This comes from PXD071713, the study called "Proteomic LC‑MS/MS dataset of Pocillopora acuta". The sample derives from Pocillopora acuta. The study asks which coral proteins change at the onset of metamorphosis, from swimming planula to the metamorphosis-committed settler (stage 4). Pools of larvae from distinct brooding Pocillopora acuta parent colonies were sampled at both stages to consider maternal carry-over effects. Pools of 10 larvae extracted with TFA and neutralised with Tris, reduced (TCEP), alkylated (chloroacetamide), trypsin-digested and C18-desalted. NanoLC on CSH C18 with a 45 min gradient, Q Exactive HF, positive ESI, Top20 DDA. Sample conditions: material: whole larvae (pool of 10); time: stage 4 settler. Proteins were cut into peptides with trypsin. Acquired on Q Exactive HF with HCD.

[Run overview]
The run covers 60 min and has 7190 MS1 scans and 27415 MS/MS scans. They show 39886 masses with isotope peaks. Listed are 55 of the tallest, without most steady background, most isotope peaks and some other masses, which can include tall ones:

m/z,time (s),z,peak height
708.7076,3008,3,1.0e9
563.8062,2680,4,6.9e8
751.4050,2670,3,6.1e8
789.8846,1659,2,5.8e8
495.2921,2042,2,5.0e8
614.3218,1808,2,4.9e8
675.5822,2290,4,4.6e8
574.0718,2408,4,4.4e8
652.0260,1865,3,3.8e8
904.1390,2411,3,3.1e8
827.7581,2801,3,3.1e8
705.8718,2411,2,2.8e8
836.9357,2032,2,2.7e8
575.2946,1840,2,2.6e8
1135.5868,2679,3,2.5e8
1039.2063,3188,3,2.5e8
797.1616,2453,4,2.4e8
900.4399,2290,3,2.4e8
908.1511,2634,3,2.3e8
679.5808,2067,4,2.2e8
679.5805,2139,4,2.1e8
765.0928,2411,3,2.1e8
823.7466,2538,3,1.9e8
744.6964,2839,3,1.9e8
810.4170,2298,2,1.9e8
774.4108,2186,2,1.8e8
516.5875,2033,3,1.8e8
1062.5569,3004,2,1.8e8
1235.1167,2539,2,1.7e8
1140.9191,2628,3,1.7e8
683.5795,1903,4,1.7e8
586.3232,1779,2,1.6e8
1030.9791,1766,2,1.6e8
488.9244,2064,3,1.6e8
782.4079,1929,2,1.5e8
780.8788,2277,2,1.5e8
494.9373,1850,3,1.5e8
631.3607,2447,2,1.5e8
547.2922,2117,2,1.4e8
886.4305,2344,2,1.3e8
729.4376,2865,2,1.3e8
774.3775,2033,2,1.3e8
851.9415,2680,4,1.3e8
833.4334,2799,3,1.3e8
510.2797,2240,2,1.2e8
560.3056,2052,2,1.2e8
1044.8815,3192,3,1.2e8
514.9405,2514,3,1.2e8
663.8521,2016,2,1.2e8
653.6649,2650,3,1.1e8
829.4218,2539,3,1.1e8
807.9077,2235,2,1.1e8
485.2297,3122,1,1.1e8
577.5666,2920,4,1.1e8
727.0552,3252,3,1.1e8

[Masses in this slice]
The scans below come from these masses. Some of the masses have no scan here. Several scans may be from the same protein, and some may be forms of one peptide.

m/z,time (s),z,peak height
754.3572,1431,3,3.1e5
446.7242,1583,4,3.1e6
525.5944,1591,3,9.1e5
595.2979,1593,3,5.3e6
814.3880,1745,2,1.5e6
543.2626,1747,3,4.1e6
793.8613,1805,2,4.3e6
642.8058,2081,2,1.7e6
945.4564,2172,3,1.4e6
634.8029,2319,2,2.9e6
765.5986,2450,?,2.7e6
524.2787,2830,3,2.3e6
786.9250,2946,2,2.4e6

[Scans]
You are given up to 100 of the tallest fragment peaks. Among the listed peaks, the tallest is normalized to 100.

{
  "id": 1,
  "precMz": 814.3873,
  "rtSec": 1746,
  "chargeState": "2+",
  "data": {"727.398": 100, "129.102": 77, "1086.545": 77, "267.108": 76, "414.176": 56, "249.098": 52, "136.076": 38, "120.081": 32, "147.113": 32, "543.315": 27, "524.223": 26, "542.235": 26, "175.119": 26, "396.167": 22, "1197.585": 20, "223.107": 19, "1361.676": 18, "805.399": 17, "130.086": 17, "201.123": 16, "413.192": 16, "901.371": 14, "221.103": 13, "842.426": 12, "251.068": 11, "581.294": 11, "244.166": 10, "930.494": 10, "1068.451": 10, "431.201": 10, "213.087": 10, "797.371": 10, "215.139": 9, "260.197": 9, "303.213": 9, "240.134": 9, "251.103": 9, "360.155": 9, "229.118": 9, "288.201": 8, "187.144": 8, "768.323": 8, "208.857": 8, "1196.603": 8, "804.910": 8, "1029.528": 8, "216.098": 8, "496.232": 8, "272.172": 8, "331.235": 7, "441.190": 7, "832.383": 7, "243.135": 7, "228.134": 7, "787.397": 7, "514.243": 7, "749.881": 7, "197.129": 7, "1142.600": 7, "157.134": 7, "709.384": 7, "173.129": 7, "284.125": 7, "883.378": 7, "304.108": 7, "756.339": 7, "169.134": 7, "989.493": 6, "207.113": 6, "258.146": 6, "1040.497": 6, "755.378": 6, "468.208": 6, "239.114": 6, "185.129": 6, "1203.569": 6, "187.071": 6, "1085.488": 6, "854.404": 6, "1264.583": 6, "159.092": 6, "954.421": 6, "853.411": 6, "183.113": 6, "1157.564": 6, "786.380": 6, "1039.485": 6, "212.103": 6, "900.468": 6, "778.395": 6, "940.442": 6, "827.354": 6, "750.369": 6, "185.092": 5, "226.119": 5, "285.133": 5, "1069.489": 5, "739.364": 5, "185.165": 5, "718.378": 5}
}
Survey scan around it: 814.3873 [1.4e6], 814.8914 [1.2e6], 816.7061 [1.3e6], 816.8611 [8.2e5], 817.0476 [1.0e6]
Assignments:
147.113  y1 +K
260.197  y2 +I
331.235  y3 +A
543.315  y5 +PD
727.398  y7 +PS
842.426  y8 +D
989.493  y9 +F
1086.545  y10 +P
1361.676  y12 +FQ
267.108  b2 +EH
414.176  b3 +F
542.235  b4 +Q
129.102  y1-H2O
130.086  y1-NH3
709.384  y7-H2O
1196.603  y11-H2O
1197.585  y11-NH3
249.098  b2-H2O
396.167  b3-H2O
524.223  b4-H2O
883.378  b7-H2O
1068.451  b9-NH3
239.114  a2
514.243  a4
157.134  AI-CO internal
185.092  PS internal
185.129  AI internal
187.071  DA internal
213.087  DP internal
226.119  QP internal
284.125  PDA internal
285.133  HF internal
360.155  PFD internal
413.192  HFQ internal
468.208  PSPDA internal
581.294  PSPDAI internal
120.081  Imm-F
Call: EHFQPFDPSPDAIK (0.99)
Protein: Uncharacterized protein (pdam_00004022, A0A3M6TDW3, Pocillopora damicornis)

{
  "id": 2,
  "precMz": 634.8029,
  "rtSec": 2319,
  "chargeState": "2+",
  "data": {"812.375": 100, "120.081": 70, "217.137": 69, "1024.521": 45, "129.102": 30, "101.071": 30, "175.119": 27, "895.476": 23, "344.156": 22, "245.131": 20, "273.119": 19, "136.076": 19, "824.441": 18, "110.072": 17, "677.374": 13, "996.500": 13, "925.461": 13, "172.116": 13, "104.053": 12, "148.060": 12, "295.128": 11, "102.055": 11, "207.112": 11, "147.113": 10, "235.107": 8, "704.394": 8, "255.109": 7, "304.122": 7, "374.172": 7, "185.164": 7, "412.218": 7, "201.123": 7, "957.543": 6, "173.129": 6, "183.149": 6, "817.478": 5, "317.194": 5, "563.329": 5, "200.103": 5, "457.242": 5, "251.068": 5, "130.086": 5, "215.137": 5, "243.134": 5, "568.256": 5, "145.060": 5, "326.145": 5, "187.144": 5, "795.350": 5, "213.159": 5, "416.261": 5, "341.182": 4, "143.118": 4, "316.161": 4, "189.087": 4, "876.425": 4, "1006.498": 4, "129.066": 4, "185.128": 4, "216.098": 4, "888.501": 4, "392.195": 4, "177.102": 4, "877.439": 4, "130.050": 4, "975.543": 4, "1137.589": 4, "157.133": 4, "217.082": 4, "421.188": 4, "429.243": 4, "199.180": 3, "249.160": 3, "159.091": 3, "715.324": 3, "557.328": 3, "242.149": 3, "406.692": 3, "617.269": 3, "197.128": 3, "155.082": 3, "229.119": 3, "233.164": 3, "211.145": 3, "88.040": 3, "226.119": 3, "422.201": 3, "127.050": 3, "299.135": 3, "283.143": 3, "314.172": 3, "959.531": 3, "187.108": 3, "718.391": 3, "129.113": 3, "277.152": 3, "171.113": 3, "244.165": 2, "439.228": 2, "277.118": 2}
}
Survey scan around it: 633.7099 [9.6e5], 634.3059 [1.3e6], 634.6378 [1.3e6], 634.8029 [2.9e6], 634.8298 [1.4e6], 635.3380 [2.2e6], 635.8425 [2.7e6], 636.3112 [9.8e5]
Assignments:
175.119  y1 +R
421.188  y3 +MD
568.256  y4 +F
715.324  y5 +F
812.375  y6 +P
406.692  y6++
925.461  y7 +L
996.500  y8 +A
145.060  b2 +GS
273.119  b3 +Q
344.156  b4 +A
457.242  b5 +L
795.350  y6-NH3
127.050  b2-H2O
255.109  b3-H2O
326.145  b4-H2O
439.228  b5-H2O
316.161  a4
429.243  a5
392.195  PFF internal
88.040  Imm-D
101.071  Imm-Q
104.053  Imm-M
120.081  Imm-F
129.113  Imm-R
Call: GSQALPFFMDR (0.90)
Protein: Uncharacterized protein (pdam_00004022, A0A3M6TDW3, Pocillopora damicornis)

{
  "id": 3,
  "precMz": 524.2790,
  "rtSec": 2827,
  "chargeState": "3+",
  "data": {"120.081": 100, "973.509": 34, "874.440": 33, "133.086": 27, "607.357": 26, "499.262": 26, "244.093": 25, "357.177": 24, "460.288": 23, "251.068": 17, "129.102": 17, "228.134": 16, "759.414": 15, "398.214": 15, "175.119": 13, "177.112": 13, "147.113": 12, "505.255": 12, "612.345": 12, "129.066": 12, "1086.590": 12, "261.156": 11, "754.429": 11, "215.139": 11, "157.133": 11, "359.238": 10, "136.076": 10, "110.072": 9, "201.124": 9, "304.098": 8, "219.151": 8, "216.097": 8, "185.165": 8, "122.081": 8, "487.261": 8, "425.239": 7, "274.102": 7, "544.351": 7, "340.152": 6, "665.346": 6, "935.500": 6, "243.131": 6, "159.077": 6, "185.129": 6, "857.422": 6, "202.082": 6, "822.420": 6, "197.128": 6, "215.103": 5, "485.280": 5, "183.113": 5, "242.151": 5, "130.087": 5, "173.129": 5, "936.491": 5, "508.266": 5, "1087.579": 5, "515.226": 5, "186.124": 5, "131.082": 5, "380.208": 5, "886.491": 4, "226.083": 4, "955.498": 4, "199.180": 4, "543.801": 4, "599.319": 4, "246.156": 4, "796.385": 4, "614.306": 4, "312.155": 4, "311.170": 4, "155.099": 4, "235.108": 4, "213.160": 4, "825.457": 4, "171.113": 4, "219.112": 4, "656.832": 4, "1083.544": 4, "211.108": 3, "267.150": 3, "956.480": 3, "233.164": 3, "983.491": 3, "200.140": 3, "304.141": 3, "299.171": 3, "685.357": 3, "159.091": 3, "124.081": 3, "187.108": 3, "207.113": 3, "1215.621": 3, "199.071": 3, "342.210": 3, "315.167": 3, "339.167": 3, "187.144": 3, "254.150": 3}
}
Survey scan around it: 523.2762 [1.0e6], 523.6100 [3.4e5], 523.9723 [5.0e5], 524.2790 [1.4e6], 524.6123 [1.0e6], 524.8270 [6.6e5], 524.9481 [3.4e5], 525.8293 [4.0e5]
Assignments:
147.113  y1 +K
261.156  y2 +N
131.082  y2++
398.214  y3 +H
499.262  y4 +T
612.345  y5 +I
759.414  y6 +F
380.208  y6++
874.440  y7 +D
973.509  y8 +V
487.261  y8++
1086.590  y9 +I
543.801  y9++
1215.621  y10 +E
665.346  y11++ +N
129.066  b2 +GA
242.151  b3 +L
129.102  y1-H2O
130.087  y1-NH3
857.422  y7-NH3
955.498  y8-H2O
956.480  y8-NH3
599.319  y10-H2O++
656.832  y11-NH3++
339.167  b4-NH3
299.171  ALN internal
357.177  LNE internal
110.072  Imm-H
120.081  Imm-F
Call: GALNEIVDFITHNK (0.99)
Protein: Serine/threonine protein phosphatase 2A regulatory subunit (pdam_00015452, A0A3M6T7F8, Pocillopora damicornis)
Likely also present: ASINVEEAFFTLAR, 3+, precursor 523.28. Ions: b2 159.077, y1 175.119, y2 246.156, y3 359.238, y4 460.288, y5 607.357, y6 754.429, y7 825.457, y9 1083.544

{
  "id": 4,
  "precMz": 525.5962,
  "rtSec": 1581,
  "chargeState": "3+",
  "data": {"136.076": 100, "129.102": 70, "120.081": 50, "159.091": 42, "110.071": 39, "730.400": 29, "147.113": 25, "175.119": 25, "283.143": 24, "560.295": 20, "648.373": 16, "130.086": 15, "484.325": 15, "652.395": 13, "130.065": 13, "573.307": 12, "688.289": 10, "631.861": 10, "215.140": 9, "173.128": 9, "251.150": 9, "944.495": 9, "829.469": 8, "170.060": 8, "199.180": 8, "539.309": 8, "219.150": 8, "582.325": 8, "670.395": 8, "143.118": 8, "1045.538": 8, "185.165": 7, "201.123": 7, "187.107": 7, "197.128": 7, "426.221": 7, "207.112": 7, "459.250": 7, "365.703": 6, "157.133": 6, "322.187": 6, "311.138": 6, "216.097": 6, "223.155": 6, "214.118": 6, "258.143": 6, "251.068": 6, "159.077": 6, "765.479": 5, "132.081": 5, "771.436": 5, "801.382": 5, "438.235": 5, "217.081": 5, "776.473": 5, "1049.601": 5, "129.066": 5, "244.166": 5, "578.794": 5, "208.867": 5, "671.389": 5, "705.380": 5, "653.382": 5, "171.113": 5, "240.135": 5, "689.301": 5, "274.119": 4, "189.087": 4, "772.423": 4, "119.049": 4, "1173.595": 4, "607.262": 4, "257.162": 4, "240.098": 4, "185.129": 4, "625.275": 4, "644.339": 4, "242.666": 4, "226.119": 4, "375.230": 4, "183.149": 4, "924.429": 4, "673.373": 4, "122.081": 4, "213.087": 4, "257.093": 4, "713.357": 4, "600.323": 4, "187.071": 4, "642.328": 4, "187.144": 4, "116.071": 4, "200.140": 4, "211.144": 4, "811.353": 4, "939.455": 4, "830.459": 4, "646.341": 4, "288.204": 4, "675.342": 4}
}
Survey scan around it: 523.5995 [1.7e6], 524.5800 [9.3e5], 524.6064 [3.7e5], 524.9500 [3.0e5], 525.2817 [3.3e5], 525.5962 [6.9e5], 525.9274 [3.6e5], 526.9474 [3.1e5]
Assignments:
175.119  y1 +R
322.187  y2 +F
459.250  y3 +H
560.295  y4 +T
673.373  y5 +I
730.400  y6 +G
365.703  y6++
829.469  y7 +V
944.495  y8 +D
1045.538  y9 +T
1173.595  y10 +Q
274.119  b2 +WS
578.794  y10-NH3++
642.328  y11-H2O++
110.071  Imm-H
120.081  Imm-F
159.091  Imm-W
Call: WSQQTDVGITHFR (0.99)
Protein: MPN domain-containing protein (pdam_00020809, A0A3M6UCM8, Pocillopora damicornis)
Likely also present: HNAAGSSWLIIHNR, 3+, precursor 525.94. Ions: y3 426.221, y4 539.309, b8 811.353, b9 924.429

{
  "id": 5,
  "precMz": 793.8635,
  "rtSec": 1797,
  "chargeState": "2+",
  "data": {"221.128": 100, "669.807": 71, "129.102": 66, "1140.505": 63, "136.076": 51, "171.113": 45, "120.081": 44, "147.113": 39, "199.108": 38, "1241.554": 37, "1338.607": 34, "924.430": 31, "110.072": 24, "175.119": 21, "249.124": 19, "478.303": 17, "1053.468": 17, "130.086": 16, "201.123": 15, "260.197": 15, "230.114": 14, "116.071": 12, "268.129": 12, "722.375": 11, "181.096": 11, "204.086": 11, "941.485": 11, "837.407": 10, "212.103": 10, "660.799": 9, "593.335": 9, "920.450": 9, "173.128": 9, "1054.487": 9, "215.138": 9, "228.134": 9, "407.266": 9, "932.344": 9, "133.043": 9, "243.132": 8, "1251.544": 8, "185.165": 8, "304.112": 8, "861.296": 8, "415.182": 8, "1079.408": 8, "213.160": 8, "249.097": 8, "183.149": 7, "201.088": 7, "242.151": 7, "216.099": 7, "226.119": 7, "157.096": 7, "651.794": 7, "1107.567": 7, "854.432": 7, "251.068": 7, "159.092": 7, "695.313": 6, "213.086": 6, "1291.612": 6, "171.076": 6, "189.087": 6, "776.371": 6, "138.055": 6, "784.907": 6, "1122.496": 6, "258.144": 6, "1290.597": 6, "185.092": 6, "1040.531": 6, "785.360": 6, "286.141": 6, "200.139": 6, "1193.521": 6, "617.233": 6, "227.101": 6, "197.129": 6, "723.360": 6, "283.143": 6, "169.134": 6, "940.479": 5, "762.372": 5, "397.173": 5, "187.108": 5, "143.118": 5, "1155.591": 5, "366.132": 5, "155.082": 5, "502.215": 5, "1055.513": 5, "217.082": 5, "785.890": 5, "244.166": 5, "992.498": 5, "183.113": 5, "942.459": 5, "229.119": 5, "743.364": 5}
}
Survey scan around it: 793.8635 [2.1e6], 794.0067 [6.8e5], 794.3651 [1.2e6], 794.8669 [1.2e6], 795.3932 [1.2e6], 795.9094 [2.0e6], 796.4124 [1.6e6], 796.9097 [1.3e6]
Assignments:
147.113  y1 +K
260.197  y2 +I
407.266  y3 +F
478.303  y4 +A
593.335  y5 +D
722.375  y6 +E
837.407  y7 +D
924.430  y8 +S
1053.468  y9 +E
1140.505  y10 +S
1241.554  y11 +T
1338.607  y12 +P
669.807  y12++
249.124  b2 +TF
129.102  y1-H2O
130.086  y1-NH3
1122.496  y10-H2O
660.799  y12-H2O++
221.128  a2
171.076  TS-H2O internal
171.113  PT-CO internal
181.096  PT-H2O internal
189.087  TS internal
199.108  PT internal
217.082  SE internal
268.129  PTS-H2O internal
286.141  PTS internal
304.112  SES internal
415.182  PTSE internal
502.215  PTSES internal
120.081  Imm-F
Call: TFPTSESDEDAFIK (0.99)
Protein: Uncharacterized protein (pdam_00004022, A0A3M6TDW3, Pocillopora damicornis)

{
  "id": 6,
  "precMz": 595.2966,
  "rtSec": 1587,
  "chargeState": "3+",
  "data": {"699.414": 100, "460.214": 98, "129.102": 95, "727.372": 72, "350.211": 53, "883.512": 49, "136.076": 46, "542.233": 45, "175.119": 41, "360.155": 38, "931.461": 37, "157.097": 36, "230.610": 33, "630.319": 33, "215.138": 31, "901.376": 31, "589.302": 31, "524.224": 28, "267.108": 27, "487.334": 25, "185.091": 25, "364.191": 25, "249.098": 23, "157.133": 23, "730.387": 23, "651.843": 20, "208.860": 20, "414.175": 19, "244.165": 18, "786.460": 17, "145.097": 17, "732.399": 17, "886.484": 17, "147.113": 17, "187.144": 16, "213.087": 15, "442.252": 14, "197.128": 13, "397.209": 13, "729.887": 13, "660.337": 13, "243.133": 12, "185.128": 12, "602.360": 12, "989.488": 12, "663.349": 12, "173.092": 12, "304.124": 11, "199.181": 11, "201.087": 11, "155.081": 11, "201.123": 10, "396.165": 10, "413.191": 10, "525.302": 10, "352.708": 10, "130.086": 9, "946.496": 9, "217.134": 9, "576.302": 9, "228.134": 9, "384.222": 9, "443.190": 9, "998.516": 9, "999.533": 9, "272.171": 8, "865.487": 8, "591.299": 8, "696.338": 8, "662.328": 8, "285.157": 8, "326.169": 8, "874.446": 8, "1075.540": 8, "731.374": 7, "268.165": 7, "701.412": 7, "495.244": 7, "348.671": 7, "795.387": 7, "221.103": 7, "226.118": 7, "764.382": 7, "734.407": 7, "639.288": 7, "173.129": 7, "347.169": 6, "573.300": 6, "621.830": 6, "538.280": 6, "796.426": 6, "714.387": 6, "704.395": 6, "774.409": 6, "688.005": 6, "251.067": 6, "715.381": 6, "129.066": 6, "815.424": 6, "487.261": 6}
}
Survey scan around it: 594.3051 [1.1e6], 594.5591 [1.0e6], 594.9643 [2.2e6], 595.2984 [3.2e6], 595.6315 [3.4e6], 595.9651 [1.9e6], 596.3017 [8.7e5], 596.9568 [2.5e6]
Against scan 1, this peptide measures about 156.11 Da heavier. Recurring here: that scan's b2, b3 and b4. Moved by the same mass: scan 1's y3 to 487.334 (y4 here), y5 to 699.414 (y6 here), y8 to 998.516 (y9 here).
Assignments:
175.119  y1 +R
487.334  y4 +AIK
602.360  y5 +D
699.414  y6 +P
350.211  y6++
442.252  y8++ +PS
998.516  y9 +D
573.300  y10++ +F
621.830  y11++ +P
267.108  b2 +EH
414.175  b3 +F
542.233  b4 +Q
639.288  b5 +P
901.376  b7 +FD
865.487  y8-H2O
249.098  b2-H2O
396.165  b3-H2O
524.224  b4-H2O
360.155  PFD internal
397.209  PDAI internal
413.191  HFQ internal
525.302  PDAIK internal
Call: EHFQPFDPSPDAIKR (0.99)
Protein: Uncharacterized protein (pdam_00004022, A0A3M6TDW3, Pocillopora damicornis)

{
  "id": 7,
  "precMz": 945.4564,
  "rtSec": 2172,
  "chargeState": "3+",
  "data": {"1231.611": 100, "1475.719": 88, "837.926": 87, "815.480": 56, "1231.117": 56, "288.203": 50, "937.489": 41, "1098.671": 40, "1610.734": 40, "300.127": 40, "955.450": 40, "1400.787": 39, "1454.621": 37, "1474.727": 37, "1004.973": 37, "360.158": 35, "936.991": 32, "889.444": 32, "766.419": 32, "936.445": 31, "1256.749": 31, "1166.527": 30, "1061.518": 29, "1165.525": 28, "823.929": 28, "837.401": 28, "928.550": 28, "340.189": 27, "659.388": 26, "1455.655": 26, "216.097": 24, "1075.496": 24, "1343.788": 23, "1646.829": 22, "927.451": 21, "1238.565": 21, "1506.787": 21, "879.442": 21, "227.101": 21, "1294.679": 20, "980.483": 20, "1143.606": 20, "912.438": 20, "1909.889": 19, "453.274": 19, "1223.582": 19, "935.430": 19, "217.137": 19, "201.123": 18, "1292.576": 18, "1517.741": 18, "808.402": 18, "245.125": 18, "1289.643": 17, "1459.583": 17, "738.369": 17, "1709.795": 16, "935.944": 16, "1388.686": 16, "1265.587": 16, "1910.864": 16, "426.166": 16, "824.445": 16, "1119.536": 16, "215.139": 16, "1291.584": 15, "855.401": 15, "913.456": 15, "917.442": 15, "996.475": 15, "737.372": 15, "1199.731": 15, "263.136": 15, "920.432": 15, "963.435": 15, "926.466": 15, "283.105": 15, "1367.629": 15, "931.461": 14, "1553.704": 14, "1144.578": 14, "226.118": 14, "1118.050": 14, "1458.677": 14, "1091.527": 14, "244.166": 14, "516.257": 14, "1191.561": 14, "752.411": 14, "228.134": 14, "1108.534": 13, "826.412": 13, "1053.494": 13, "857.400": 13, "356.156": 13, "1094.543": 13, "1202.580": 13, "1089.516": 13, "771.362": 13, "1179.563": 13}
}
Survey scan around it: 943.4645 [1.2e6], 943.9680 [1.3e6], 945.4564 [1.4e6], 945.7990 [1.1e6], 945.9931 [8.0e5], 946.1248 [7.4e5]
Assignments:
288.203  y2 +LR
889.444  y7
1075.496  y9 +GE
1238.565  y10 +Y
1367.629  y11 +E
1454.621  y12 +S
1553.704  y13 +V
1610.734  y14 +G
1709.795  y15 +V
855.401  y15++
1909.889  y17 +AE
955.450  y17++
1004.973  y18++ +V
1061.518  y19++ +L
1118.050  y20++ +L
1231.117  y22++ +PE
996.475  y18-NH3++
356.156  b4-H2O
1108.534  b11-NH3
1265.587  b24-NH3++
340.189  PEL internal
453.274  PELL internal
1231.611  y22++ isotope
Call: ASSQPELLVAEVGVSEYGEKENDDLR (0.99)
Protein: a variant or close relative of Endoplasmic reticulum resident protein 29 (PMEA_00002705, A0AAU9WEA6, Pocillopora meandrina)

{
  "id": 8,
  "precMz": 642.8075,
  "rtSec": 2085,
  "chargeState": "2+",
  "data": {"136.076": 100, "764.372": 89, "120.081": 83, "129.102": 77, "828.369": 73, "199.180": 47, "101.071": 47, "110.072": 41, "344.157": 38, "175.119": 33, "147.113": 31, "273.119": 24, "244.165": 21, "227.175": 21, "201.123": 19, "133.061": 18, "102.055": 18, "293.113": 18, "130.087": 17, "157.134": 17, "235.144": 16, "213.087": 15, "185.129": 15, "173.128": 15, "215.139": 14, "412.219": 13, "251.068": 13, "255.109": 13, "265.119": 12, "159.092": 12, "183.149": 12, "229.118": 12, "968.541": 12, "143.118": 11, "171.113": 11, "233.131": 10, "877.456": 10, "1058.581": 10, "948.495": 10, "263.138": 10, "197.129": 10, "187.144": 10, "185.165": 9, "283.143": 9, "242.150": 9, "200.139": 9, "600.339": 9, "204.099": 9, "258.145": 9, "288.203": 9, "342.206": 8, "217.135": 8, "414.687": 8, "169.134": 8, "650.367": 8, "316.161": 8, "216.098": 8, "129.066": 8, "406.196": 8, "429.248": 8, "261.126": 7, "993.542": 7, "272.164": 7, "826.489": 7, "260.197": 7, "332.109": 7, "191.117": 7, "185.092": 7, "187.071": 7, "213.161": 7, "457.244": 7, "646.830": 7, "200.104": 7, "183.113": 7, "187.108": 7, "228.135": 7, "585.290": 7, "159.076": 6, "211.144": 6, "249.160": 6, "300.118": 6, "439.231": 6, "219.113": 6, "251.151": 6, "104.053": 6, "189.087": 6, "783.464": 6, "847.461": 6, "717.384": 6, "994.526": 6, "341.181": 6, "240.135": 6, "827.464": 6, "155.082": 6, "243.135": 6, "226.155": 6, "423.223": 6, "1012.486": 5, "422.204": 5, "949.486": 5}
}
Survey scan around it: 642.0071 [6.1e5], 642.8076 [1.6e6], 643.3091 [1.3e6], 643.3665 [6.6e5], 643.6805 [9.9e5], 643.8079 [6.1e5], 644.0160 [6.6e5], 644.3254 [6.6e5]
Relative to scan 2, this peptide measures about 16.01 Da heavier. The peaks in common include scan 2's b3, b4, b5 and y1. Moved by the same mass, divided by the ion's charge: that scan's y6 to 828.369, y6++ to 414.687, y8 to 1012.486.
Assignments:
175.119  y1 +R
828.369  y6
414.687  y6++
1012.486  y8 +AL
273.119  b3 +GSQ
344.157  b4 +A
457.244  b5 +L
764.372  y6-CH4SO
877.456  y7-CH4SO
948.495  y8-CH4SO
255.109  b3-H2O
439.231  b5-H2O
316.161  a4
429.248  a5
101.071  Imm-Q
104.053  Imm-M
120.081  Imm-F
Call: GSQALPFFM(ox)DR (0.85)
Protein: Uncharacterized protein (pdam_00004022, A0A3M6TDW3, Pocillopora damicornis)

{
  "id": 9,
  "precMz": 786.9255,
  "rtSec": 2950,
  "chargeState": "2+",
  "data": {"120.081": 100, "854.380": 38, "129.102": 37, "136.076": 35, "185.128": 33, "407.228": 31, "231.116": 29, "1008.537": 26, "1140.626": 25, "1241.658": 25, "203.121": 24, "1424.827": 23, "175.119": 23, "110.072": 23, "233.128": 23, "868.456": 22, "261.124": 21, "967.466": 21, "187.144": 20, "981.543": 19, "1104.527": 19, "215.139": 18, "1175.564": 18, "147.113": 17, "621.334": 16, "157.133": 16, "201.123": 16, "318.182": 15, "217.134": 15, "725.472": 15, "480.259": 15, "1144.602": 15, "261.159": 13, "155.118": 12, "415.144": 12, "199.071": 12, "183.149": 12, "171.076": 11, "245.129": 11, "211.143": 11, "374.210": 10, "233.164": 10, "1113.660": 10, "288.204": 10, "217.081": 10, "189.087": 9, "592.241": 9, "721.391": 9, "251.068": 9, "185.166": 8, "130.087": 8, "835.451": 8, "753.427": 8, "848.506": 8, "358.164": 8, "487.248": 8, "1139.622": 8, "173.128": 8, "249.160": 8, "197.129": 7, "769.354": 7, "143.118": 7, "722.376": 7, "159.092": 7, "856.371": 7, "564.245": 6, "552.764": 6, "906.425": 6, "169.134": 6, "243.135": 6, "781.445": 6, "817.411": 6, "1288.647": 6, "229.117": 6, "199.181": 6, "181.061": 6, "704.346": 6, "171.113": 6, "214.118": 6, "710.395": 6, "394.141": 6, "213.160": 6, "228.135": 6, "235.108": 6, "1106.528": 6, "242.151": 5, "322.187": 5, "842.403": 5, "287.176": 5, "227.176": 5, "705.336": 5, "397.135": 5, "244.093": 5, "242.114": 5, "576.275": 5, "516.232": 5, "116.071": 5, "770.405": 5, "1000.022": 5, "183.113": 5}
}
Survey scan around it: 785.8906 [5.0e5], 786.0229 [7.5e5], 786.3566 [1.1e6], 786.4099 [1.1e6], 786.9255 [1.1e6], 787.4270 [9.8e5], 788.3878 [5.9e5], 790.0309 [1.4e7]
Assignments:
147.113  y1 +K
407.228  y3 +PY
721.391  y6 +NSL
868.456  y7 +F
981.543  y8 +L
1144.602  y9 +Y
1241.658  y10 +P
621.334  y10++
185.128  b2 +IA
129.102  y1-H2O
130.087  y1-NH3
157.133  a2
374.210  PYL internal
120.081  Imm-F
136.076  Imm-Y
Call: IAFPYLFNSLPYK (0.99)
Protein: MPN domain-containing protein (pdam_00020809, A0A3M6UCM8, Pocillopora damicornis)
Likely also present: ESTDLEDMFIAHIGAMDSFAR, 3+, precursor 786.02. Ions: y1 175.119, b2 217.081, y4 480.259, y8 854.380, y9 967.466, y10 1104.527, y11 1175.564, y12 1288.647

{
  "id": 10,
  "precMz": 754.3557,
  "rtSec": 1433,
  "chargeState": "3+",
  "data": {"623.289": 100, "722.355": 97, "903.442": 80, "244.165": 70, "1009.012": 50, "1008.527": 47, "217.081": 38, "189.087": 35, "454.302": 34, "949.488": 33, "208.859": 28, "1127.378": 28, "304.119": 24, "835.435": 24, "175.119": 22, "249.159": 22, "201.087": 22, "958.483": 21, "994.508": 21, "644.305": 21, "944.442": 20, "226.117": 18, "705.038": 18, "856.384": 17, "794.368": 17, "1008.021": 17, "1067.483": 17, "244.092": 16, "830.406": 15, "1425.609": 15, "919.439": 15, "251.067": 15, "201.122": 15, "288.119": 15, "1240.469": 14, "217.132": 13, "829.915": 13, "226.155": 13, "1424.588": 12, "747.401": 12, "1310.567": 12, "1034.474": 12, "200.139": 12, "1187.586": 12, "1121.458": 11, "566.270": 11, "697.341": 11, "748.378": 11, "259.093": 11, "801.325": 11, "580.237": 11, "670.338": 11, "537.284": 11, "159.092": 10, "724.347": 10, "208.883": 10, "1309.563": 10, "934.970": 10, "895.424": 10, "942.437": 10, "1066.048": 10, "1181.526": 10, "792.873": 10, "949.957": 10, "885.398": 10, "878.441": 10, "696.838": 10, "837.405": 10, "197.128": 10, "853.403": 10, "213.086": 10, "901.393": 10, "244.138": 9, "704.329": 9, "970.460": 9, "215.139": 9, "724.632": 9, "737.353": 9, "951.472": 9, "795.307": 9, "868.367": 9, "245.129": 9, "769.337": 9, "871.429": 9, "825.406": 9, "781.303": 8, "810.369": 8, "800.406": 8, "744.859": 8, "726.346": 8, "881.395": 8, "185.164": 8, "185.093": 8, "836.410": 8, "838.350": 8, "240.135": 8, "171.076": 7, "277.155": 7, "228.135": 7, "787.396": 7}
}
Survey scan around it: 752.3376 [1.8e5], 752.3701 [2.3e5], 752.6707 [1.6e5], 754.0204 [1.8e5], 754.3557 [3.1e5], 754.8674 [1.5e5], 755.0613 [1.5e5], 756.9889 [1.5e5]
Assignments:
175.119  y1 +R
566.270  y4 +YNN
623.289  y5 +G
722.355  y6 +V
835.435  y7 +I
949.488  y8 +N
277.155  b2 +YL
644.305  b5 +TEH
856.384  b7 +PD
1067.483  b9 +PN
1181.526  b10 +N
1310.567  b11 +E
1424.588  b12 +N
769.337  b13++ +I
810.369  b14-NH3++
1034.474  b18-NH3++
249.159  a2
Call: YLTEHPDPNNENIVGYNNR selected as M+2 (0.99)
Protein: MPN domain-containing protein (pdam_00020809, A0A3M6UCM8, Pocillopora damicornis)

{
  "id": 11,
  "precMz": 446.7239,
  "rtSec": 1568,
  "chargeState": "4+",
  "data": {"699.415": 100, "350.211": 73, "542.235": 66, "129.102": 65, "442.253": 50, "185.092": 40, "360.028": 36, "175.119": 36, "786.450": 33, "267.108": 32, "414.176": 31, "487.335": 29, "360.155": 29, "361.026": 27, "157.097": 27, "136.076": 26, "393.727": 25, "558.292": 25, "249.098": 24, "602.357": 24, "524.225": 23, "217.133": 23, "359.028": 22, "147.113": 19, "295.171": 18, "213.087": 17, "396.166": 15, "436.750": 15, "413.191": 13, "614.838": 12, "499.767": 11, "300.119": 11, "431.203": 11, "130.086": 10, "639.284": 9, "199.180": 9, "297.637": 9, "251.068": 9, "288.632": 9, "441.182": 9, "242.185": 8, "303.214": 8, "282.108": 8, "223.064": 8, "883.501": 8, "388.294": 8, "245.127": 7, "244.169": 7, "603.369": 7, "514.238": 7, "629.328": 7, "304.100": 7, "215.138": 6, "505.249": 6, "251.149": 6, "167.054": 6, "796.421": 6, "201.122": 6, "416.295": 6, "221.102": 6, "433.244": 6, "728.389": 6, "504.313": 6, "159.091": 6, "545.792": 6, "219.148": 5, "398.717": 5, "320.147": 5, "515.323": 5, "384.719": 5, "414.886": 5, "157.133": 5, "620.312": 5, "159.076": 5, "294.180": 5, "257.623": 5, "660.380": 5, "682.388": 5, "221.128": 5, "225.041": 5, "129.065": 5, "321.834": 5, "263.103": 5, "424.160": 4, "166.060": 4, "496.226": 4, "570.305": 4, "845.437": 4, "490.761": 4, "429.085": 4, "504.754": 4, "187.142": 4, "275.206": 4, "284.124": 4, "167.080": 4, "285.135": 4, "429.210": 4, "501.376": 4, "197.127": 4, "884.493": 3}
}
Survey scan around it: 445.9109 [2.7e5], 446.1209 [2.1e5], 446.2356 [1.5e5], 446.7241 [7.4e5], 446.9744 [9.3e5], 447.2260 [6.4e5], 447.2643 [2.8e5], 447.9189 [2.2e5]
Same neutral mass as scan 6, at another charge and at about the same time. The peaks in common include scan 6's b4, b5, y1, y4, y5, y6, y6++ and y8++.
Assignments:
175.119  y1 +R
303.214  y2 +K
416.295  y3 +I
487.335  y4 +A
244.169  y4++
602.357  y5 +D
699.415  y6 +P
350.211  y6++
786.450  y7 +S
393.727  y7++
883.501  y8 +P
442.253  y8++
295.171  y8+++
499.767  y9++ +D
414.886  y11+++ +PF
267.108  b2 +EH
414.176  b3 +F
542.235  b4 +Q
639.284  b5 +P
320.147  b5++
682.388  y6-NH3
384.719  y7-H2O++
433.244  y8-H2O++
490.761  y9-H2O++
249.098  b2-H2O
396.166  b3-H2O
524.225  b4-H2O
514.238  a4
157.097  PS-CO internal
167.080  PS-H2O internal
185.092  PS internal
213.087  DP internal
217.133  PF-CO internal
242.185  IK internal
245.127  PF internal
263.103  FD internal
282.108  DPS-H2O internal
284.124  PDA internal
285.135  HF internal
300.119  DPS internal
360.155  PFD internal
413.191  HFQ internal
Call: EHFQPFDPSPDAIKR (0.99)
Protein: Uncharacterized protein (pdam_00004022, A0A3M6TDW3, Pocillopora damicornis)

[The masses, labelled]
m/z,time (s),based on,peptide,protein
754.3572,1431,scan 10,YLTEHPDPNNENIVGYNNR selected as M+2,MPN domain-containing protein (A0A3M6UCM8)
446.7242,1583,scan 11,EHFQPFDPSPDAIKR,Uncharacterized protein (A0A3M6TDW3)
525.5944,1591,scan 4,WSQQTDVGITHFR,MPN domain-containing protein (A0A3M6UCM8)
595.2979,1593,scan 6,EHFQPFDPSPDAIKR,Uncharacterized protein (A0A3M6TDW3)
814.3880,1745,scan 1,EHFQPFDPSPDAIK,Uncharacterized protein (A0A3M6TDW3)
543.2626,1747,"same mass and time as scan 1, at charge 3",EHFQPFDPSPDAIK,Uncharacterized protein (A0A3M6TDW3)
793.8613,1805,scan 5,TFPTSESDEDAFIK,Uncharacterized protein (A0A3M6TDW3)
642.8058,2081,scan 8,GSQALPFFM(ox)DR,Uncharacterized protein (A0A3M6TDW3)
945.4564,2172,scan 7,ASSQPELLVAEVGVSEYGEKENDDLR,a variant or close relative of Endoplasmic reticulum resident protein 29 (A0AAU9WEA6)
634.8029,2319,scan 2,GSQALPFFMDR,Uncharacterized protein (A0A3M6TDW3)
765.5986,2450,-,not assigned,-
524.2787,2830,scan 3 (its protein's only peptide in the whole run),GALNEIVDFITHNK,Serine/threonine protein phosphatase 2A regulatory subunit (A0A3M6T7F8) (rests on one peptide)
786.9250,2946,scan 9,IAFPYLFNSLPYK,MPN domain-containing protein (A0A3M6UCM8)

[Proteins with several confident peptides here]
- Scans 1, 2, 5, 6, 8 and 11: 4 peptides of Uncharacterized protein (pdam_00004022, A0A3M6TDW3, Pocillopora damicornis). These scans cover residues 749-763, 966-979 and 1060-1070 of its 1279 residues.
- Scans 4, 9 and 10: 3 peptides of MPN domain-containing protein (pdam_00020809, A0A3M6UCM8, Pocillopora damicornis). These scans cover residues 304-316, 860-878 and 1089-1101 of its 2082 residues.